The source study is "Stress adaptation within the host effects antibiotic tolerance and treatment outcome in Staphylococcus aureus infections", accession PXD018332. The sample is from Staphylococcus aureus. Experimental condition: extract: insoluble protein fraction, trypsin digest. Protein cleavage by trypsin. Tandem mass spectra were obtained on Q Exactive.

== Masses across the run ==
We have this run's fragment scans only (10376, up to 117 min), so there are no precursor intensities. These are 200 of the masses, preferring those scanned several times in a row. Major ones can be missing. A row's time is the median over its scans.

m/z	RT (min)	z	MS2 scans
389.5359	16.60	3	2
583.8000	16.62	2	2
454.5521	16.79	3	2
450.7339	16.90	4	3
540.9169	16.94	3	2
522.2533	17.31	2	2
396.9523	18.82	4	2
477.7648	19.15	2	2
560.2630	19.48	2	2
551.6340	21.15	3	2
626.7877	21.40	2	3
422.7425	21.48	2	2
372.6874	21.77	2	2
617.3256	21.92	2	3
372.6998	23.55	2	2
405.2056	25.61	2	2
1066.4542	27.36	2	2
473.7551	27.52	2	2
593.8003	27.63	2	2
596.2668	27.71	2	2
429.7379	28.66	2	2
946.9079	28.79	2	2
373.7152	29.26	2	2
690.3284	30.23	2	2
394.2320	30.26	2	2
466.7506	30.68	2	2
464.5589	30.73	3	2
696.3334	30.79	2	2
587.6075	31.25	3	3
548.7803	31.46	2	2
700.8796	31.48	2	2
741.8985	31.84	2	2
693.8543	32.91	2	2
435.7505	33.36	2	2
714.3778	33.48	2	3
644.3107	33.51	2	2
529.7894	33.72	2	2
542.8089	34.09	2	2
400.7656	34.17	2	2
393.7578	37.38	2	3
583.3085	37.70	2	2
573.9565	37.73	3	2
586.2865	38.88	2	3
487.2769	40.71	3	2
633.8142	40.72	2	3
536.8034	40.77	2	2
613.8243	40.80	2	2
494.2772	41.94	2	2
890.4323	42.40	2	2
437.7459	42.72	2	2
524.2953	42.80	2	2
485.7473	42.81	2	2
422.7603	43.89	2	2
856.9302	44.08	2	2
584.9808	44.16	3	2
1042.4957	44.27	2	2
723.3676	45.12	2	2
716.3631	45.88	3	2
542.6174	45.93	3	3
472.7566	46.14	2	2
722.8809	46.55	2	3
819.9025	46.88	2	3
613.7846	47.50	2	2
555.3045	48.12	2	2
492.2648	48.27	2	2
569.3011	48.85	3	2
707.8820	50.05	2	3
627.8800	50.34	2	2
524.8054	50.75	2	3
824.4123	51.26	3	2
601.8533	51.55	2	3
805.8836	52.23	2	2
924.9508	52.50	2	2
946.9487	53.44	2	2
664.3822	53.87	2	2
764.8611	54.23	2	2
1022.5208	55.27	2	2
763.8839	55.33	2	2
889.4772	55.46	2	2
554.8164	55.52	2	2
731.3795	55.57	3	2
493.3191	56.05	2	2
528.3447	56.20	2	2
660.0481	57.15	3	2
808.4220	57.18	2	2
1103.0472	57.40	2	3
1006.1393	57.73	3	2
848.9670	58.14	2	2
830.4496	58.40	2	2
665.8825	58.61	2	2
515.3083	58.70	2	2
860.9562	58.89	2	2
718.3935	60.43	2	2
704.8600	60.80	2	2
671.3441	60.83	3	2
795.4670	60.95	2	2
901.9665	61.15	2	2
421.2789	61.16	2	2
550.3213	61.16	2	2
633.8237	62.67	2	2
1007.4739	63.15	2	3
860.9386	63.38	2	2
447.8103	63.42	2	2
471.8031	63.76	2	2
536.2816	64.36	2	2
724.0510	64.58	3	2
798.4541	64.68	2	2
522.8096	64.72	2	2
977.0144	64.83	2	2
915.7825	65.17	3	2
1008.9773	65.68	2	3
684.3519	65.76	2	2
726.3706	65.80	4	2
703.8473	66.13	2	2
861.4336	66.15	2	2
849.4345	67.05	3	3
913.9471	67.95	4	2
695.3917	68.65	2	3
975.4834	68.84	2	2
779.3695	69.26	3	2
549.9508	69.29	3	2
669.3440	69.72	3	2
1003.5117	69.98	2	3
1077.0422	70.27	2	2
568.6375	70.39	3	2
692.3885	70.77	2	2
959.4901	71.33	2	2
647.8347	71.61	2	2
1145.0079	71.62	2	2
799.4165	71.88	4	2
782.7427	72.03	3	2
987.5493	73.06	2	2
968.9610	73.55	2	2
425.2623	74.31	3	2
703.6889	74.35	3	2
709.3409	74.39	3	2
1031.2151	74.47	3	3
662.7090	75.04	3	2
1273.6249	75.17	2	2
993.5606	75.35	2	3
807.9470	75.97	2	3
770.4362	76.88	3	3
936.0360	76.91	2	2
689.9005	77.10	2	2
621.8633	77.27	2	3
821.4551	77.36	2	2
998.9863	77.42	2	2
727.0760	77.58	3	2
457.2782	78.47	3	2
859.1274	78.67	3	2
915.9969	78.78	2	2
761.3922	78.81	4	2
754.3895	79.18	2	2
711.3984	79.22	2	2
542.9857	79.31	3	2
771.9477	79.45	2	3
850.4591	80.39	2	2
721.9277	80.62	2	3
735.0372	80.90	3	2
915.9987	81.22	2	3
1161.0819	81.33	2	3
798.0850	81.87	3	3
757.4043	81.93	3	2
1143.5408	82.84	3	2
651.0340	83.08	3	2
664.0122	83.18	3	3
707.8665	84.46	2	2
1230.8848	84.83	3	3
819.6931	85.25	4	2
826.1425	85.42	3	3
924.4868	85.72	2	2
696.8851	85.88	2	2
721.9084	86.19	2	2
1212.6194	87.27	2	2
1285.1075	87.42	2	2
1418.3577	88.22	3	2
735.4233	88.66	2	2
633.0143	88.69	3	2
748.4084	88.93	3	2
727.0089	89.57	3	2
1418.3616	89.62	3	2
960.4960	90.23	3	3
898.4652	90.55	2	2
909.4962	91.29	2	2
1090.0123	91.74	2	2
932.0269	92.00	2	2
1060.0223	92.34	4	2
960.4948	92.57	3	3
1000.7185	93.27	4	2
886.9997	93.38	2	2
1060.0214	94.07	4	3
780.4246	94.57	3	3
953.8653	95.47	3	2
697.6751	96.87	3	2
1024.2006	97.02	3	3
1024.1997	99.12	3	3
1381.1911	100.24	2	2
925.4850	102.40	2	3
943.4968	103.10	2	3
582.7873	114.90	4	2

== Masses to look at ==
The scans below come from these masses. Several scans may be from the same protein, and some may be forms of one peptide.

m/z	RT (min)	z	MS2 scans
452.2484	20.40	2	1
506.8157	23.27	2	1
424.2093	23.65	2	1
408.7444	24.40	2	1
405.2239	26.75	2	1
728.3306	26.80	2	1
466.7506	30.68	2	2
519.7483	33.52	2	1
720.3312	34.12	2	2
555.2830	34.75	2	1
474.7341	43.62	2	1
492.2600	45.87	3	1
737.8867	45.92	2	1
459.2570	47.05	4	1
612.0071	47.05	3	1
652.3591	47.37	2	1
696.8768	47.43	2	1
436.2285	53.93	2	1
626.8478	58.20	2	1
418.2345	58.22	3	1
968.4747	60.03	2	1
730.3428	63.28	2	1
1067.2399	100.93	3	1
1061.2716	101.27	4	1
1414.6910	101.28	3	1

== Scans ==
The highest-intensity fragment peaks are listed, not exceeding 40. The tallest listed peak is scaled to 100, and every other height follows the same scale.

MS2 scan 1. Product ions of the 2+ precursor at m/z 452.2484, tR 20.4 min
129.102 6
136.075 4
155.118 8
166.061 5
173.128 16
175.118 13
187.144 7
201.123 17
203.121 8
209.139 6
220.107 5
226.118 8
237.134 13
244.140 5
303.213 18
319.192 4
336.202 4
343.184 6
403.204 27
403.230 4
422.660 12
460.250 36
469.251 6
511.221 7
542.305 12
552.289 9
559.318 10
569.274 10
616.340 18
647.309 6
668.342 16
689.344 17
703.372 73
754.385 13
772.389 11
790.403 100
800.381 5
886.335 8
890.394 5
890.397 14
ID: ISSGVGVER 99%
Protein: Large ribosomal subunit protein bL19 (rplS, P66082)
Explained peaks:
790.403 y_8
703.372 y_7
460.250 y_4
616.340 y_6
201.123 b_2
173.128 a_2
175.118 y_1
772.389 y_8-H2O
559.318 y_5
343.184 y_7-H2O^2+
403.230 y_3

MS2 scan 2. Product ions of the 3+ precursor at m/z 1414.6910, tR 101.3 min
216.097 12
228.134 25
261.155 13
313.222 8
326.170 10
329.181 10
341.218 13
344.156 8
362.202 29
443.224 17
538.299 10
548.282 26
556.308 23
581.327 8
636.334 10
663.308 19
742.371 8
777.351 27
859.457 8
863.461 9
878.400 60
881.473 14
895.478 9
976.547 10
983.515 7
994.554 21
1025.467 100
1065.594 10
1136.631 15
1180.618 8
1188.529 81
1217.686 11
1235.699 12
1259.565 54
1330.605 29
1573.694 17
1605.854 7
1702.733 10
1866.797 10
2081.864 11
ID: GAVINTPDLIAAVNDGTLLGAAIDTYENEAAYFTNDWTNK 99%
Protein: D-lactate dehydrogenase (ldhD, P72357)
Explained peaks:
1025.467 y_8
1188.529 y_9
878.400 y_7
1259.565 y_10
362.202 y_3
1330.605 y_11
777.351 y_6
548.282 y_4
228.134 b_3
556.308 b_6
994.554 b_10
663.308 y_5
1573.694 y_13
1136.631 b_12
881.473 b_9
341.218 b_4
261.155 y_2
1235.699 b_13
216.097 internal-NT
1217.686 b_13-H2O
2081.864 y_17
538.299 b_6-H2O
976.547 b_10-H2O
636.334 b_7-NH3
1702.733 y_14
1065.594 b_11
326.170 internal-PDL
329.181 internal-INT
863.461 b_9-H2O
313.222 a_4
581.327 internal-PDLIAA

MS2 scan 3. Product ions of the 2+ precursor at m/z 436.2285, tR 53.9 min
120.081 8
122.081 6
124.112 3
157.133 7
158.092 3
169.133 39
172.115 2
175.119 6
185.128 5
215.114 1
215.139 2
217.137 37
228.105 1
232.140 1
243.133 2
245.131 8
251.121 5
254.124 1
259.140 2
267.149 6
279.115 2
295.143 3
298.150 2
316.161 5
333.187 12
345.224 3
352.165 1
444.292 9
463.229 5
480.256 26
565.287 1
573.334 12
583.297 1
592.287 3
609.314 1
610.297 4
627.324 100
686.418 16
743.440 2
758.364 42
ID: IMFFGTR 99%
Protein: D-lactate dehydrogenase (ldhD, P72357)
Explained peaks:
627.324 y_5
758.364 y_6
217.137 a_2
480.256 y_4
333.187 y_3
245.131 b_2
120.081 Imm-F
175.119 y_1
267.149 internal-FF-CO
463.229 y_4-NH3
316.161 y_3-NH3
251.121 internal-MF-CO
610.297 y_5-NH3
158.092 y_1-NH3
295.143 internal-FF
259.140 y_2-NH3
279.115 internal-MF
352.165 internal-FFG
609.314 y_5-H2O

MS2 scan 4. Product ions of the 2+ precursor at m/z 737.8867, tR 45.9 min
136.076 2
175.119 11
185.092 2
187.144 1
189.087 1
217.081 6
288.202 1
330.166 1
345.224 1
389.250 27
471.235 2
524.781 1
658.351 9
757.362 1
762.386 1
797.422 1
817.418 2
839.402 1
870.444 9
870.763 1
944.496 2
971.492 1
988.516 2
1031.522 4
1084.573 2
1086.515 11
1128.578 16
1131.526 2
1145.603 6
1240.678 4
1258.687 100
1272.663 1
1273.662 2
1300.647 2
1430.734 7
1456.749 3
ID: TDLPSFRPGDTLR 99%
Protein: Large ribosomal subunit protein bL19 (rplS, P66082)
Explained peaks:
1258.687 y_11
389.250 y_3
1128.578 y_10-NH3
1086.515 b_10
175.119 y_1
658.351 y_6
217.081 b_2
1145.603 y_10
1240.678 y_11-H2O
1031.522 y_9-NH3
944.496 y_8-NH3
1300.647 b_12
817.418 b_7
185.092 internal-PS
330.166 b_3
971.492 b_9
288.202 y_2
524.781 y_9^2+
797.422 y_7-NH3
1272.663 a_12
189.087 a_2

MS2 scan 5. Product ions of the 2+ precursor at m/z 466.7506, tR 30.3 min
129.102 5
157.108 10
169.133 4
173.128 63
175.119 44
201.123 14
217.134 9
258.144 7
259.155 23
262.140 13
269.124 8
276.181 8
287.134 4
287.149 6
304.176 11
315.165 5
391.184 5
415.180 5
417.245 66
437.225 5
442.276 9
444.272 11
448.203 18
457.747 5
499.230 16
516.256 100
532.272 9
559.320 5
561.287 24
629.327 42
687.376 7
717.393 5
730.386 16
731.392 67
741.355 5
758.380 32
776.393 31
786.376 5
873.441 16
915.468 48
ID: RFPDIER 99%
Protein: D-lactate dehydrogenase (ldhD, P72357)
Explained peaks:
516.256 b_4
417.245 y_3
175.119 y_1
629.327 y_5
758.380 b_6
776.393 y_6
730.386 a_6
499.230 b_4-NH3
304.176 b_2
157.108 y_1-H2O
532.272 y_4
276.181 a_2
287.149 b_2-NH3
457.747 parent-H2O^2+
741.355 b_6-NH3
315.165 y_5^2+
287.134 y_2-NH3

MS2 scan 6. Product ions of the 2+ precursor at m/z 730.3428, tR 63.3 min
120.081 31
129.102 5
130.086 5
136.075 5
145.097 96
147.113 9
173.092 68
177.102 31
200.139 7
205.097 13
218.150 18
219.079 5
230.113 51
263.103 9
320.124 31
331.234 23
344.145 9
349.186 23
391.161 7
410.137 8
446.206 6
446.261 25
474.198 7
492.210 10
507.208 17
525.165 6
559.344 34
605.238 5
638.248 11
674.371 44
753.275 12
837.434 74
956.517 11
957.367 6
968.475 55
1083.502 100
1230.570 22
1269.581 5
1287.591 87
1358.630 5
ID: TAGFDMYDLDLAK 99%
Protein: D-lactate dehydrogenase (ldhD, P72357)
Explained peaks:
1083.502 y_9
145.097 a_2
1287.591 y_11
837.434 y_7
173.092 b_2
968.475 y_8
230.113 b_3
674.371 y_6
559.344 y_5
120.081 Imm-F
177.102 internal-GF-CO
320.124 internal-GFD
446.261 y_4
331.234 y_3
1230.570 y_10
218.150 y_2
507.208 internal-YDLD
205.097 internal-GF
492.210 b_5
263.103 internal-FD
344.145 internal-DLD
147.113 y_1
410.137 internal-DMY
391.161 internal-AGFD
474.198 b_5-H2O
200.139 y_2-H2O
525.165 internal-DMYD
136.075 Imm-Y
1269.581 y_11-H2O
605.238 b_6-H2O
129.102 y_1-H2O
130.086 y_1-NH3
1358.630 y_12

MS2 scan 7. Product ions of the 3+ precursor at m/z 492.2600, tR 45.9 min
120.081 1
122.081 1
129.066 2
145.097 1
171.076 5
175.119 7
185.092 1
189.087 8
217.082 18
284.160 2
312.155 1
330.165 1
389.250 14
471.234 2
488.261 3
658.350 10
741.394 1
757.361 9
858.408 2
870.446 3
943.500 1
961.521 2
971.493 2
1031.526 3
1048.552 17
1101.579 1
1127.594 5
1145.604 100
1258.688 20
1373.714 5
Same neutral mass as scan 4, at another charge and at about the same time. Shared peaks include scan 4's b_2, b_3, b_9, y_1, y_3, y_6, y_10 and y_11.
ID: TDLPSFRPGDTLR 99%
Protein: Large ribosomal subunit protein bL19 (rplS, P66082)
Explained peaks:
1145.604 y_10
1258.688 y_11
217.082 b_2
1048.552 y_9
389.250 y_3
658.350 y_6
189.087 a_2
175.119 y_1
1373.714 y_12
1127.594 y_10-H2O
1031.526 y_9-NH3
488.261 internal-PSFR
961.521 y_8
971.493 b_9
943.500 y_8-H2O
330.165 b_3
312.155 b_3-H2O
120.081 Imm-F
185.092 internal-PS

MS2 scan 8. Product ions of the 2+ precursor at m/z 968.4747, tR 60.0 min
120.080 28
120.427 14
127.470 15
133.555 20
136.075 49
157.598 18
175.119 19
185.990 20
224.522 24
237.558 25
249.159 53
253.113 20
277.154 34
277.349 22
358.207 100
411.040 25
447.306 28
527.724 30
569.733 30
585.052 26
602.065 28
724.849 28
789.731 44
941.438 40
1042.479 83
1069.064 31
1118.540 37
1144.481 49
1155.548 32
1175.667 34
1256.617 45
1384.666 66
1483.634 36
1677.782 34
ID: IYAGFGATITAYDAYPNK 90%
Protein: D-lactate dehydrogenase (ldhD, P72357)
Explained peaks:
358.207 y_3
1042.479 y_9
1384.666 y_13
249.159 a_2
136.075 Imm-Y
1256.617 y_11
941.438 y_8
277.154 b_2
1155.548 y_10
120.080 Imm-F

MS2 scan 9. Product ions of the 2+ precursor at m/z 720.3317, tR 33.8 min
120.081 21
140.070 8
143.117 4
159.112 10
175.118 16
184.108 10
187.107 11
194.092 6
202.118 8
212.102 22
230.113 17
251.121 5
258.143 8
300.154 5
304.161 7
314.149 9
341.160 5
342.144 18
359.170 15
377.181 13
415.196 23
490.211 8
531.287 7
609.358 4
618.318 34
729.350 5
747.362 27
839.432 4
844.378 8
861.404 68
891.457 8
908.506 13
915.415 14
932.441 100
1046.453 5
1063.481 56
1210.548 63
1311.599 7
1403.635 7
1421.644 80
ID: QTFMANESNIER 99%
Protein: Large ribosomal subunit protein uL13 (rplM, Q99S51)
Explained peaks:
932.441 y_8
861.404 y_7
1210.548 y_10
1063.481 y_9
618.318 y_5
747.362 y_6
212.102 b_2-H2O
120.081 Imm-F
230.113 b_2
175.118 y_1
359.170 b_3-H2O
915.415 y_8-NH3
377.181 b_3
844.378 y_7-NH3
202.118 a_2
490.211 b_4-H2O
531.287 y_4
1311.599 y_11
304.161 y_2
729.350 y_6-H2O
1046.453 y_9-NH3

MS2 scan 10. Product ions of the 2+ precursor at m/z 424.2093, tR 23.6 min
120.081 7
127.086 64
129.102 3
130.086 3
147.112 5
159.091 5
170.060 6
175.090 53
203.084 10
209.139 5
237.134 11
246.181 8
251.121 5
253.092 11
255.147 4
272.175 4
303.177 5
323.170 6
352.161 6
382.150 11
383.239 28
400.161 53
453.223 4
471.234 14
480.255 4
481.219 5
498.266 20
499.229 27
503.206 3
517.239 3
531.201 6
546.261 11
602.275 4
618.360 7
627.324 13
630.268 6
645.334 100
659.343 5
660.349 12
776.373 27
ID: AMFDHVK 99%
Protein: D-lactate dehydrogenase (ldhD, P72357)
Explained peaks:
645.334 y_5
175.090 a_2
400.161 internal-FDH
383.239 y_3
776.373 y_6
499.229 internal-FDHV
498.266 y_4
627.324 y_5-H2O
237.134 internal-HV
253.092 internal-DH
203.084 b_2
246.181 y_2
120.081 Imm-F
323.170 y_5^2+
531.201 internal-MFDH
352.161 internal-DHV
147.112 y_1
209.139 internal-HV-CO
480.255 y_4-H2O
129.102 y_1-H2O
130.086 y_1-NH3

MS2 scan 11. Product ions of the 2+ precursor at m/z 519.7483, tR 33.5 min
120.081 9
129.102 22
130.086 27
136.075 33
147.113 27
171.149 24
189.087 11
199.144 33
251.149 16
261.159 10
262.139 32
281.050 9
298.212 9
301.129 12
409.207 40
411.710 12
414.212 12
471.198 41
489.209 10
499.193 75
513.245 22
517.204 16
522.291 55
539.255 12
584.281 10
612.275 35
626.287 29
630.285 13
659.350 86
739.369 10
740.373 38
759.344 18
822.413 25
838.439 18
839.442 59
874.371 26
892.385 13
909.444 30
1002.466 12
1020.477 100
ID: ESYHLFDK 99%
Protein: D-lactate dehydrogenase (ldhD, P72357)
Explained peaks:
659.350 y_5
499.193 b_4-H2O
522.291 y_4
409.207 y_3
612.275 b_5-H2O
136.075 Imm-Y
262.139 y_2
909.444 y_7
147.113 y_1
130.086 y_1-NH3
874.371 b_7-H2O
822.413 y_6
129.102 y_1-H2O
513.245 internal-HLFD
759.344 b_6-H2O
517.204 b_4
251.149 internal-HL
630.285 b_5
892.385 b_7
301.129 internal-YH
414.212 internal-YHL
411.710 y_6^2+
189.087 a_2
489.209 a_4
261.159 internal-LF
120.081 Imm-F

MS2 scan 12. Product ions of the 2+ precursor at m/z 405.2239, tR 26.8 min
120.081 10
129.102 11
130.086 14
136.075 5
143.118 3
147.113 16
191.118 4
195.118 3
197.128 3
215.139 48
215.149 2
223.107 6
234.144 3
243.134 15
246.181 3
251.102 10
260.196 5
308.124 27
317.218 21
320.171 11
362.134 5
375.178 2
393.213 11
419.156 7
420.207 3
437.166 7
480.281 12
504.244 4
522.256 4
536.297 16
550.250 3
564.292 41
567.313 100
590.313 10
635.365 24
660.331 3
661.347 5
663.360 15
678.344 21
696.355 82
ID: LESYGIK 99%
Protein: D-lactate dehydrogenase (ldhD, P72357)
Explained peaks:
567.313 y_5
696.355 y_6
215.139 a_2
308.124 internal-SYG
678.344 y_6-H2O
317.218 y_3
147.113 y_1
243.134 b_2
130.086 y_1-NH3
480.281 y_4
129.102 y_1-H2O
251.102 internal-SY
437.166 internal-ESYG
223.107 internal-SY-CO
136.075 Imm-Y
260.196 y_2
522.256 a_5
550.250 b_5

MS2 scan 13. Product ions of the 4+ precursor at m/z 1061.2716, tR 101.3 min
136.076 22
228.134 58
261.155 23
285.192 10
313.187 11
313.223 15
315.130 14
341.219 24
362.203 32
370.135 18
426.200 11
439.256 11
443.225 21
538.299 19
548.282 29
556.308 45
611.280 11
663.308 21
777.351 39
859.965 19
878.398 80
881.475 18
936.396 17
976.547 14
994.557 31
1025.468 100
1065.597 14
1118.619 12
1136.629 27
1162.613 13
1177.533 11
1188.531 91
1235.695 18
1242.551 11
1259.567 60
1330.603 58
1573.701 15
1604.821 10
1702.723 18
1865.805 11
Same neutral mass as scan 2, in a different charge state and at about the same time. The peaks in common include scan 2's y_6, y_7, y_8, y_9, y_10, y_11, y_13 and y_14.
ID: GAVINTPDLIAAVNDGTLLGAAIDTYENEAAYFTNDWTNK 99%
Protein: D-lactate dehydrogenase (ldhD, P72357)
Explained peaks:
1025.468 y_8
1188.531 y_9
878.398 y_7
1259.567 y_10
1330.603 y_11
228.134 b_3
556.308 b_6
777.351 y_6
362.203 y_3
994.557 b_10
548.282 y_4
1136.629 b_12
341.219 b_4
261.155 y_2
136.076 Imm-Y
663.308 y_5
538.299 b_6-H2O
1235.695 b_13
881.475 b_9
1702.723 y_14
1573.701 y_13
313.223 a_4
1065.597 b_11
976.547 b_10-H2O
315.130 internal-NEA
1118.619 b_12-H2O
439.256 internal-PDLI
313.187 internal-LGAA
1242.551 y_10-NH3
1865.805 y_15
1604.821 b_17-H2O

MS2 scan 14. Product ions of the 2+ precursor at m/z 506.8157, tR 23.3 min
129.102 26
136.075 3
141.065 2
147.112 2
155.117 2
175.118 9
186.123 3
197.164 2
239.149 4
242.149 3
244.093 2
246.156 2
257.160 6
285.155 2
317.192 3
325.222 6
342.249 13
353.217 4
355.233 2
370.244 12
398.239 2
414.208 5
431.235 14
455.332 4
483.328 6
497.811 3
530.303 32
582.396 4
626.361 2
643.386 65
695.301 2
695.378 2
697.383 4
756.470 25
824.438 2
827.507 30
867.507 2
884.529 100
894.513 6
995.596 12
ID: KGAILVNAAR 99%
Protein: D-lactate dehydrogenase (ldhD, P72357)
Explained peaks:
884.529 y_9
643.386 y_6
530.303 y_5
827.507 y_8
756.470 y_7
431.235 y_4
342.249 a_4
370.244 b_4
175.118 y_1
483.328 b_5
257.160 b_3
414.208 y_4-NH3
455.332 a_5
353.217 b_4-NH3
239.149 b_3-H2O
582.396 b_6
242.149 internal-GAI
186.123 b_2
497.811 parent-H2O^2+
317.192 y_3
867.507 y_9-NH3
246.156 y_2
285.155 internal-VNA
355.233 internal-GAIL
398.239 internal-LVNA
626.361 y_6-NH3

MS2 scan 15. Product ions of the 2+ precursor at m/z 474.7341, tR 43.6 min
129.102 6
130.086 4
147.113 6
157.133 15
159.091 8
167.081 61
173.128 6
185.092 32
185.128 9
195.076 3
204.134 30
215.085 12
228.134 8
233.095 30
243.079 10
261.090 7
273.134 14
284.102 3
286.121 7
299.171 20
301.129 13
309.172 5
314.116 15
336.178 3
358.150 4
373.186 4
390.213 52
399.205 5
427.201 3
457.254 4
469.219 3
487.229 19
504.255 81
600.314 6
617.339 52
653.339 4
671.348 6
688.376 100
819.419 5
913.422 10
ID: EMALNWGK 99%
Protein: D-lactate dehydrogenase (ldhD, P72357)
Explained peaks:
688.376 y_6
504.255 y_4
390.213 y_3
617.339 y_5
204.134 y_2
233.095 a_2
299.171 internal-ALN
487.229 y_4-NH3
314.116 b_3-H2O
157.133 internal-AL-CO
273.134 internal-NW-CO
301.129 internal-NW
243.079 b_2-H2O
185.128 internal-AL
228.134 internal-LN
159.091 Imm-W
261.090 b_2
147.113 y_1
129.102 y_1-H2O
671.348 y_6-NH3
600.314 y_5-NH3
309.172 y_5^2+
819.419 y_7
130.086 y_1-NH3
358.150 internal-NWG
373.186 y_3-NH3
427.201 b_4-H2O
336.178 y_6-NH3^2+

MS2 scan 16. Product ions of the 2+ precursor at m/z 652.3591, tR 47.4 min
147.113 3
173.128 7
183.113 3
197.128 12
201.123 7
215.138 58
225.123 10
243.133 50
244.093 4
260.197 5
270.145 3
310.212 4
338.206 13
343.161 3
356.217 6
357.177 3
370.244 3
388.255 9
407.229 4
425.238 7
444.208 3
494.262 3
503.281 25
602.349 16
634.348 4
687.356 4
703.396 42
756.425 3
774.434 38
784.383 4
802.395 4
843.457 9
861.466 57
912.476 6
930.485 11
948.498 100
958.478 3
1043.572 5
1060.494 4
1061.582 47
ID: ELLSSATVDQLK 99%
Protein: D-lactate dehydrogenase (ldhD, P72357)
Explained peaks:
948.498 y_9
215.138 a_2
861.466 y_8
243.133 b_2
1061.582 y_10
703.396 y_6
774.434 y_7
503.281 y_4
602.349 y_5
338.206 b_3-H2O
930.485 y_9-H2O
225.123 b_2-H2O
843.457 y_8-H2O
388.255 y_3
201.123 internal-LS
425.238 b_4-H2O
173.128 internal-LS-CO
356.217 b_3
1043.572 y_10-H2O
260.197 y_2
244.093 internal-DQ
370.244 y_3-H2O
147.113 y_1
357.177 internal-DQL
756.425 y_7-H2O
183.113 internal-LS-H2O
444.208 internal-TVDQ
343.161 internal-VDQ

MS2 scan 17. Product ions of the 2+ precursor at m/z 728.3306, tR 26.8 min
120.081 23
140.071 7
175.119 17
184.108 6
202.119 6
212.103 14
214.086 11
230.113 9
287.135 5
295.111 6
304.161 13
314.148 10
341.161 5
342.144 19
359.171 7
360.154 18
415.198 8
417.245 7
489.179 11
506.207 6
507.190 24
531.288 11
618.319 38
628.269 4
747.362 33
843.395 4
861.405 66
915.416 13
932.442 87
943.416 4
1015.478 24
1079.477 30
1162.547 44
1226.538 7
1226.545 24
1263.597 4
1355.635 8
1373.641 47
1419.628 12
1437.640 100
Against scan 9, this peptide measures about 16.00 Da heavier. Shared peaks include scan 9's b_2, y_1, y_2, y_4, y_5, y_6, y_7 and y_8. Moved by the same mass: scan 9's y_9 to 1079.477, y_10 to 1226.545.
ID: QTFM(ox)ANESNIER 99%
Protein: Large ribosomal subunit protein uL13 (rplM, Q99S51)
Explained peaks:
932.442 y_8
861.405 y_7
1162.547 y_10-CH4SO
618.319 y_5
747.362 y_6
1079.477 y_9
507.190 b_4-NH3
1015.478 y_9-CH4SO
1226.545 y_10
120.081 Imm-F
360.154 b_3-NH3
175.119 y_1
212.103 b_2-H2O
304.161 y_2
915.416 y_8-NH3
531.288 y_4
230.113 b_2
417.245 y_3
359.171 b_3-H2O
202.119 a_2
295.111 internal-FM(ox)
506.207 b_4-H2O
287.135 y_2-NH3
843.395 y_7-H2O
1263.597 y_11-CH4SO

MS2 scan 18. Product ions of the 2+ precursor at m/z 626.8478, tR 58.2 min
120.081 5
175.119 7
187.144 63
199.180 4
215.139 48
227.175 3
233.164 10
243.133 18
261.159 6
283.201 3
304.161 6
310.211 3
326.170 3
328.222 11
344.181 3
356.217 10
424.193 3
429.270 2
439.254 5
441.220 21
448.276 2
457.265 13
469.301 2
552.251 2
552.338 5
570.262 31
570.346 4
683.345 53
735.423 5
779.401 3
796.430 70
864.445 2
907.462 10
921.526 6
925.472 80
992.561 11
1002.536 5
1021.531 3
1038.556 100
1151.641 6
ID: TLLELIEHER 99%
Protein: D-lactate dehydrogenase (ldhD, P72357)
Explained peaks:
1038.556 y_8
925.472 y_7
796.430 y_6
187.144 a_2
683.345 y_5
215.139 b_2
570.262 y_4
441.220 y_3
243.133 internal-LE
457.265 b_4
328.222 b_3
907.462 y_7-H2O
356.217 internal-LLE
175.119 y_1
1151.641 y_9
304.161 y_2
439.254 b_4-H2O
552.338 b_5-H2O
199.180 internal-LL-CO
570.346 b_5
310.211 b_3-H2O
1021.531 y_8-NH3
424.193 y_3-NH3
779.401 y_6-NH3
227.175 internal-LL
552.251 y_4-H2O
469.301 internal-LLEL
429.270 a_4

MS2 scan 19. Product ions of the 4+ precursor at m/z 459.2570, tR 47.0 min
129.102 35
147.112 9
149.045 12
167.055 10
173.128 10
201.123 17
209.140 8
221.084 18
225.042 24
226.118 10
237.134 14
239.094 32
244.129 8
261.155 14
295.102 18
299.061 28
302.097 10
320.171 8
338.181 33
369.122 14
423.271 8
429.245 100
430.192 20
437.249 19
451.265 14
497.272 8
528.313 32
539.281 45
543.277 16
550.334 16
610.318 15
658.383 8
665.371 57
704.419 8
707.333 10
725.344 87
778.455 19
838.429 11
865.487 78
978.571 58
ID: EAIKDADIISLHVPANK 99%
Protein: D-lactate dehydrogenase (ldhD, P72357)
Explained peaks:
429.245 y_4
725.344 b_7-H2O
865.487 y_8
978.571 y_9
665.371 y_6
539.281 b_5-H2O
129.102 y_1-H2O
338.181 internal-SLH
528.313 y_5
430.192 internal-KDAD
437.249 internal-SLHV
778.455 y_7
201.123 internal-IS
610.318 b_6-H2O
261.155 y_2
451.265 internal-ISLH
237.134 internal-HV
838.429 b_8-H2O
302.097 internal-DAD
173.128 internal-IS-CO
147.112 y_1
209.140 internal-HV-CO
320.171 internal-SLH-H2O
244.129 y_2-NH3

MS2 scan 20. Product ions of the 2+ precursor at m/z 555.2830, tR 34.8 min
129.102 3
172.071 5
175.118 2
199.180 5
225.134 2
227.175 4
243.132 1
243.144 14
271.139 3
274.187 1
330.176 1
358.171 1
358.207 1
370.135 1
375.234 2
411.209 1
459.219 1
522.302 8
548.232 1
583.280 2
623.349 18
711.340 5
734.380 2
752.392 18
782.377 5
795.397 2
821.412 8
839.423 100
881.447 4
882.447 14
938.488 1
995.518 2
ID: GGGVSETFTVR 99%
Protein: Large ribosomal subunit protein bL19 (rplS, P66082)
Explained peaks:
839.423 y_7
623.349 y_5
752.392 y_6
243.144 a_4
821.412 y_7-H2O
522.302 y_4
172.071 b_3
271.139 b_4
375.234 y_3
175.118 y_1
995.518 y_9
734.380 y_6-H2O
330.176 a_5
274.187 y_2
411.209 y_7-H2O^2+
938.488 y_8
358.171 b_5
358.207 y_3-NH3

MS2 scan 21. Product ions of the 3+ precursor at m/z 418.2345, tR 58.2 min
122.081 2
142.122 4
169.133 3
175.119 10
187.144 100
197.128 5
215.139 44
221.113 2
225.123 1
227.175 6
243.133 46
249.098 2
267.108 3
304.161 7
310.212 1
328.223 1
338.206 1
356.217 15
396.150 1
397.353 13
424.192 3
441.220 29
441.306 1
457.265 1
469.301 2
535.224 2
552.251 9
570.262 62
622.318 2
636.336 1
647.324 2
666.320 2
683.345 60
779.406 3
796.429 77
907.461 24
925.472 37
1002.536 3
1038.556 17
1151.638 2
Same neutral mass as scan 18, at another charge and at about the same time. The peaks in common include scan 18's y_2, y_3, y_4, y_5, y_6, y_7, y_8 and y_9.
ID: TLLELIEHER 99%
Protein: D-lactate dehydrogenase (ldhD, P72357)
Explained peaks:
187.144 a_2
796.429 y_6
570.262 y_4
683.345 y_5
243.133 internal-LE
215.139 b_2
925.472 y_7
441.220 y_3
907.461 y_7-H2O
1038.556 y_8
356.217 internal-LLE
175.119 y_1
552.251 y_4-H2O
304.161 y_2
227.175 internal-LL
197.128 b_2-H2O
267.108 internal-EH
424.192 y_3-NH3
779.406 y_6-NH3
221.113 y_3^2+
1151.638 y_9
666.320 y_5-NH3
249.098 internal-EH-H2O
469.301 internal-LLEL
338.206 internal-LLE-H2O
328.223 b_3
225.123 internal-LE-H2O
457.265 b_4
396.150 internal-EHE
310.212 b_3-H2O

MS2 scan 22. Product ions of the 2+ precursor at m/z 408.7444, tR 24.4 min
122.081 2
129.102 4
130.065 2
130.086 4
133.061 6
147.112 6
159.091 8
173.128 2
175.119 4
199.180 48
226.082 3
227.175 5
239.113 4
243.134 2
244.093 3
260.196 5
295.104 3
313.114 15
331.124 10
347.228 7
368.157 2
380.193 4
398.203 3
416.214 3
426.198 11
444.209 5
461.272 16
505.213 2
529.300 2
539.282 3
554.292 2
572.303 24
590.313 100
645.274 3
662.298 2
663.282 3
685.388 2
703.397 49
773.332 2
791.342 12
ID: LIENSIK 99%
Protein: Large ribosomal subunit protein uL13 (rplM, Q99S51)
Explained peaks:
590.313 y_5
703.397 y_6
199.180 a_2
572.303 y_5-H2O
461.272 y_4
313.114 internal-ENS-H2O
331.124 internal-ENS
347.228 y_3
147.112 y_1
227.175 b_2
260.196 y_2
444.209 internal-IENS
129.102 y_1-H2O
130.086 y_1-NH3
244.093 internal-EN
539.282 b_5-H2O
226.082 internal-EN-H2O
243.134 internal-IE
685.388 y_6-H2O

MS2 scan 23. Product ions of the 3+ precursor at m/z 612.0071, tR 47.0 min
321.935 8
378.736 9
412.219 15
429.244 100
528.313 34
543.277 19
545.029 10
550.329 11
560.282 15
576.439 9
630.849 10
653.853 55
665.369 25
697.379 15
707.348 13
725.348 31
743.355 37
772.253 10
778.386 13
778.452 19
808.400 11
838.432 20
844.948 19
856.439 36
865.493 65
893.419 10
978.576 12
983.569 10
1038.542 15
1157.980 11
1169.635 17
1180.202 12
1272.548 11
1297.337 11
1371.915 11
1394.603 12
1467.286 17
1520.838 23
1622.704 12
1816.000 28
Same neutral mass as scan 19, at another charge and at about the same time. The peaks in common include that scan's y_4, y_5, y_6, y_7, y_8 and y_9.
ID: EAIKDADIISLHVPANK 99%
Protein: D-lactate dehydrogenase (ldhD, P72357)
Explained peaks:
429.244 y_4
865.493 y_8
653.853 b_12^2+
743.355 b_7
856.439 b_8
528.313 y_5
725.348 b_7-H2O
665.369 y_6
1520.838 y_14
838.432 b_8-H2O
778.452 y_7
1169.635 b_11
1038.542 b_10-H2O
412.219 y_4-NH3
978.576 y_9
630.849 y_12-NH3^2+

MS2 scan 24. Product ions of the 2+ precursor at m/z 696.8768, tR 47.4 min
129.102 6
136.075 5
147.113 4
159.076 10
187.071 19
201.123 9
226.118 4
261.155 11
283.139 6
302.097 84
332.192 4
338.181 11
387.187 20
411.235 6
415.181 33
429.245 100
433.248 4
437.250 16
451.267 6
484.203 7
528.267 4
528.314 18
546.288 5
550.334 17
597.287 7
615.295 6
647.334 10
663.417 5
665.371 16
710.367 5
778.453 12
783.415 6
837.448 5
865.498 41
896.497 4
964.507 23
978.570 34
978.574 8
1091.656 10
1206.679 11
Relative to scan 19, this peptide measures about 441.26 Da lighter. Recurring here: that scan's y_1, y_2, y_4, y_5, y_6, y_7 and y_9.
ID: DADIISLHVPANK 99%
Protein: D-lactate dehydrogenase (ldhD, P72357)
Explained peaks:
429.245 y_4
302.097 b_3
415.181 b_4
964.507 b_9
387.187 a_4
187.071 b_2
528.314 y_5
437.250 internal-SLHV
665.371 y_6
778.453 y_7
261.155 y_2
338.181 internal-SLH
1206.679 y_11
159.076 a_2
1091.656 y_10
201.123 internal-IS
978.574 y_9
597.287 b_6-H2O
451.267 internal-ISLH
129.102 y_1-H2O
283.139 internal-PAN
411.235 y_4-H2O
615.295 b_6
710.367 b_7-H2O
147.113 y_1
528.267 b_5
433.248 y_8^2+
332.192 y_3

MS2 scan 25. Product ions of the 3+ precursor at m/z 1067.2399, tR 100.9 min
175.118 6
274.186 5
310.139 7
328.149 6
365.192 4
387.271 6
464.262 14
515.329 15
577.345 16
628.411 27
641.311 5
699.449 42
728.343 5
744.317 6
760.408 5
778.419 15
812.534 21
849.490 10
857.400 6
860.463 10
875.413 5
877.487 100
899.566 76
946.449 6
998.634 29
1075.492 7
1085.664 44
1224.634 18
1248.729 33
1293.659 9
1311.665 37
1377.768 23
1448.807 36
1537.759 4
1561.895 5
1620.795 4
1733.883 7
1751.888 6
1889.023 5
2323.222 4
ID: HNIVISNVPSYSPETIAEYSVSIALQLVR 99%
Protein: D-lactate dehydrogenase (ldhD, P72357)
Explained peaks:
877.487 b_8
899.566 y_8
1085.664 y_10
699.449 y_6
1311.665 b_12
1448.807 y_13
1248.729 y_11
998.634 y_9
628.411 y_5
1377.768 y_12
812.534 y_7
1224.634 b_11
577.345 b_5
778.419 b_7
515.329 y_4
464.262 b_4
849.490 a_8
860.463 b_8-NH3
1293.659 b_12-H2O
310.139 internal-PET-H2O
1733.883 b_16-H2O
1751.888 b_16
387.271 y_3
175.118 y_1
328.149 internal-PET
1561.895 y_14
274.186 y_2
1889.023 y_17
760.408 b_7-H2O
641.311 internal-PETIAE
365.192 b_3
1537.759 b_14
2323.222 y_21
1620.795 b_15-H2O

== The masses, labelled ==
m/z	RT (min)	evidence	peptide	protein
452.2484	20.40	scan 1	ISSGVGVER	rplS
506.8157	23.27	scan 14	KGAILVNAAR	ldhD
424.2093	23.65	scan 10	AMFDHVK	ldhD
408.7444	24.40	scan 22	LIENSIK	rplM
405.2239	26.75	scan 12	LESYGIK	ldhD
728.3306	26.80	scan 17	QTFM(ox)ANESNIER	rplM
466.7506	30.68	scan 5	RFPDIER	ldhD
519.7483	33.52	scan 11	ESYHLFDK	ldhD
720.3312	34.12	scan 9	QTFMANESNIER	rplM
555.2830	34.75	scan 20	GGGVSETFTVR	rplS
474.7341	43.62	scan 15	EMALNWGK	ldhD
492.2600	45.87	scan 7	TDLPSFRPGDTLR	rplS
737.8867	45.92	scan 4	TDLPSFRPGDTLR	rplS
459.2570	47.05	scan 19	EAIKDADIISLHVPANK	ldhD
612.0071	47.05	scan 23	EAIKDADIISLHVPANK	ldhD
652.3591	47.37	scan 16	ELLSSATVDQLK	ldhD
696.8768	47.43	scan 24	DADIISLHVPANK	ldhD
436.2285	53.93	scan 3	IMFFGTR	ldhD
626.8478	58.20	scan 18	TLLELIEHER	ldhD
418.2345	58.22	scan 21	TLLELIEHER	ldhD
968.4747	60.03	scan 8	IYAGFGATITAYDAYPNK	ldhD
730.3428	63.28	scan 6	TAGFDMYDLDLAK	ldhD
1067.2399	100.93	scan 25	HNIVISNVPSYSPETIAEYSVSIALQLVR	ldhD
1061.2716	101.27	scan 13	GAVINTPDLIAAVNDGTLLGAAIDTYENEAAYFTNDWTNK	ldhD
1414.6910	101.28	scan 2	GAVINTPDLIAAVNDGTLLGAAIDTYENEAAYFTNDWTNK	ldhD

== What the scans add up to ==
- Scans 1, 4, 7 and 20: 3 peptides of Large ribosomal subunit protein bL19 (rplS, P66082). These scans cover residues 17-29, 54-64 and 66-74 of its 116 residues.
- Scans 2, 3, 5, 6, 8, 10, 11, 12, 13, 14, 15, 16, 18, 19, 21, 23, 24 and 25: 15 peptides of D-lactate dehydrogenase (ldhD, P72357). These scans cover residues 4-10, 15-22, 33-44, 65-71, 77-89, 91-126, 164-181, 194-275 and 281-290 of its 330 residues.
- Scans 9, 17 and 22: 2 peptides of Large ribosomal subunit protein uL13 (rplM, Q99S51). These scans cover residues 3-14 and 101-107 of its 145 residues.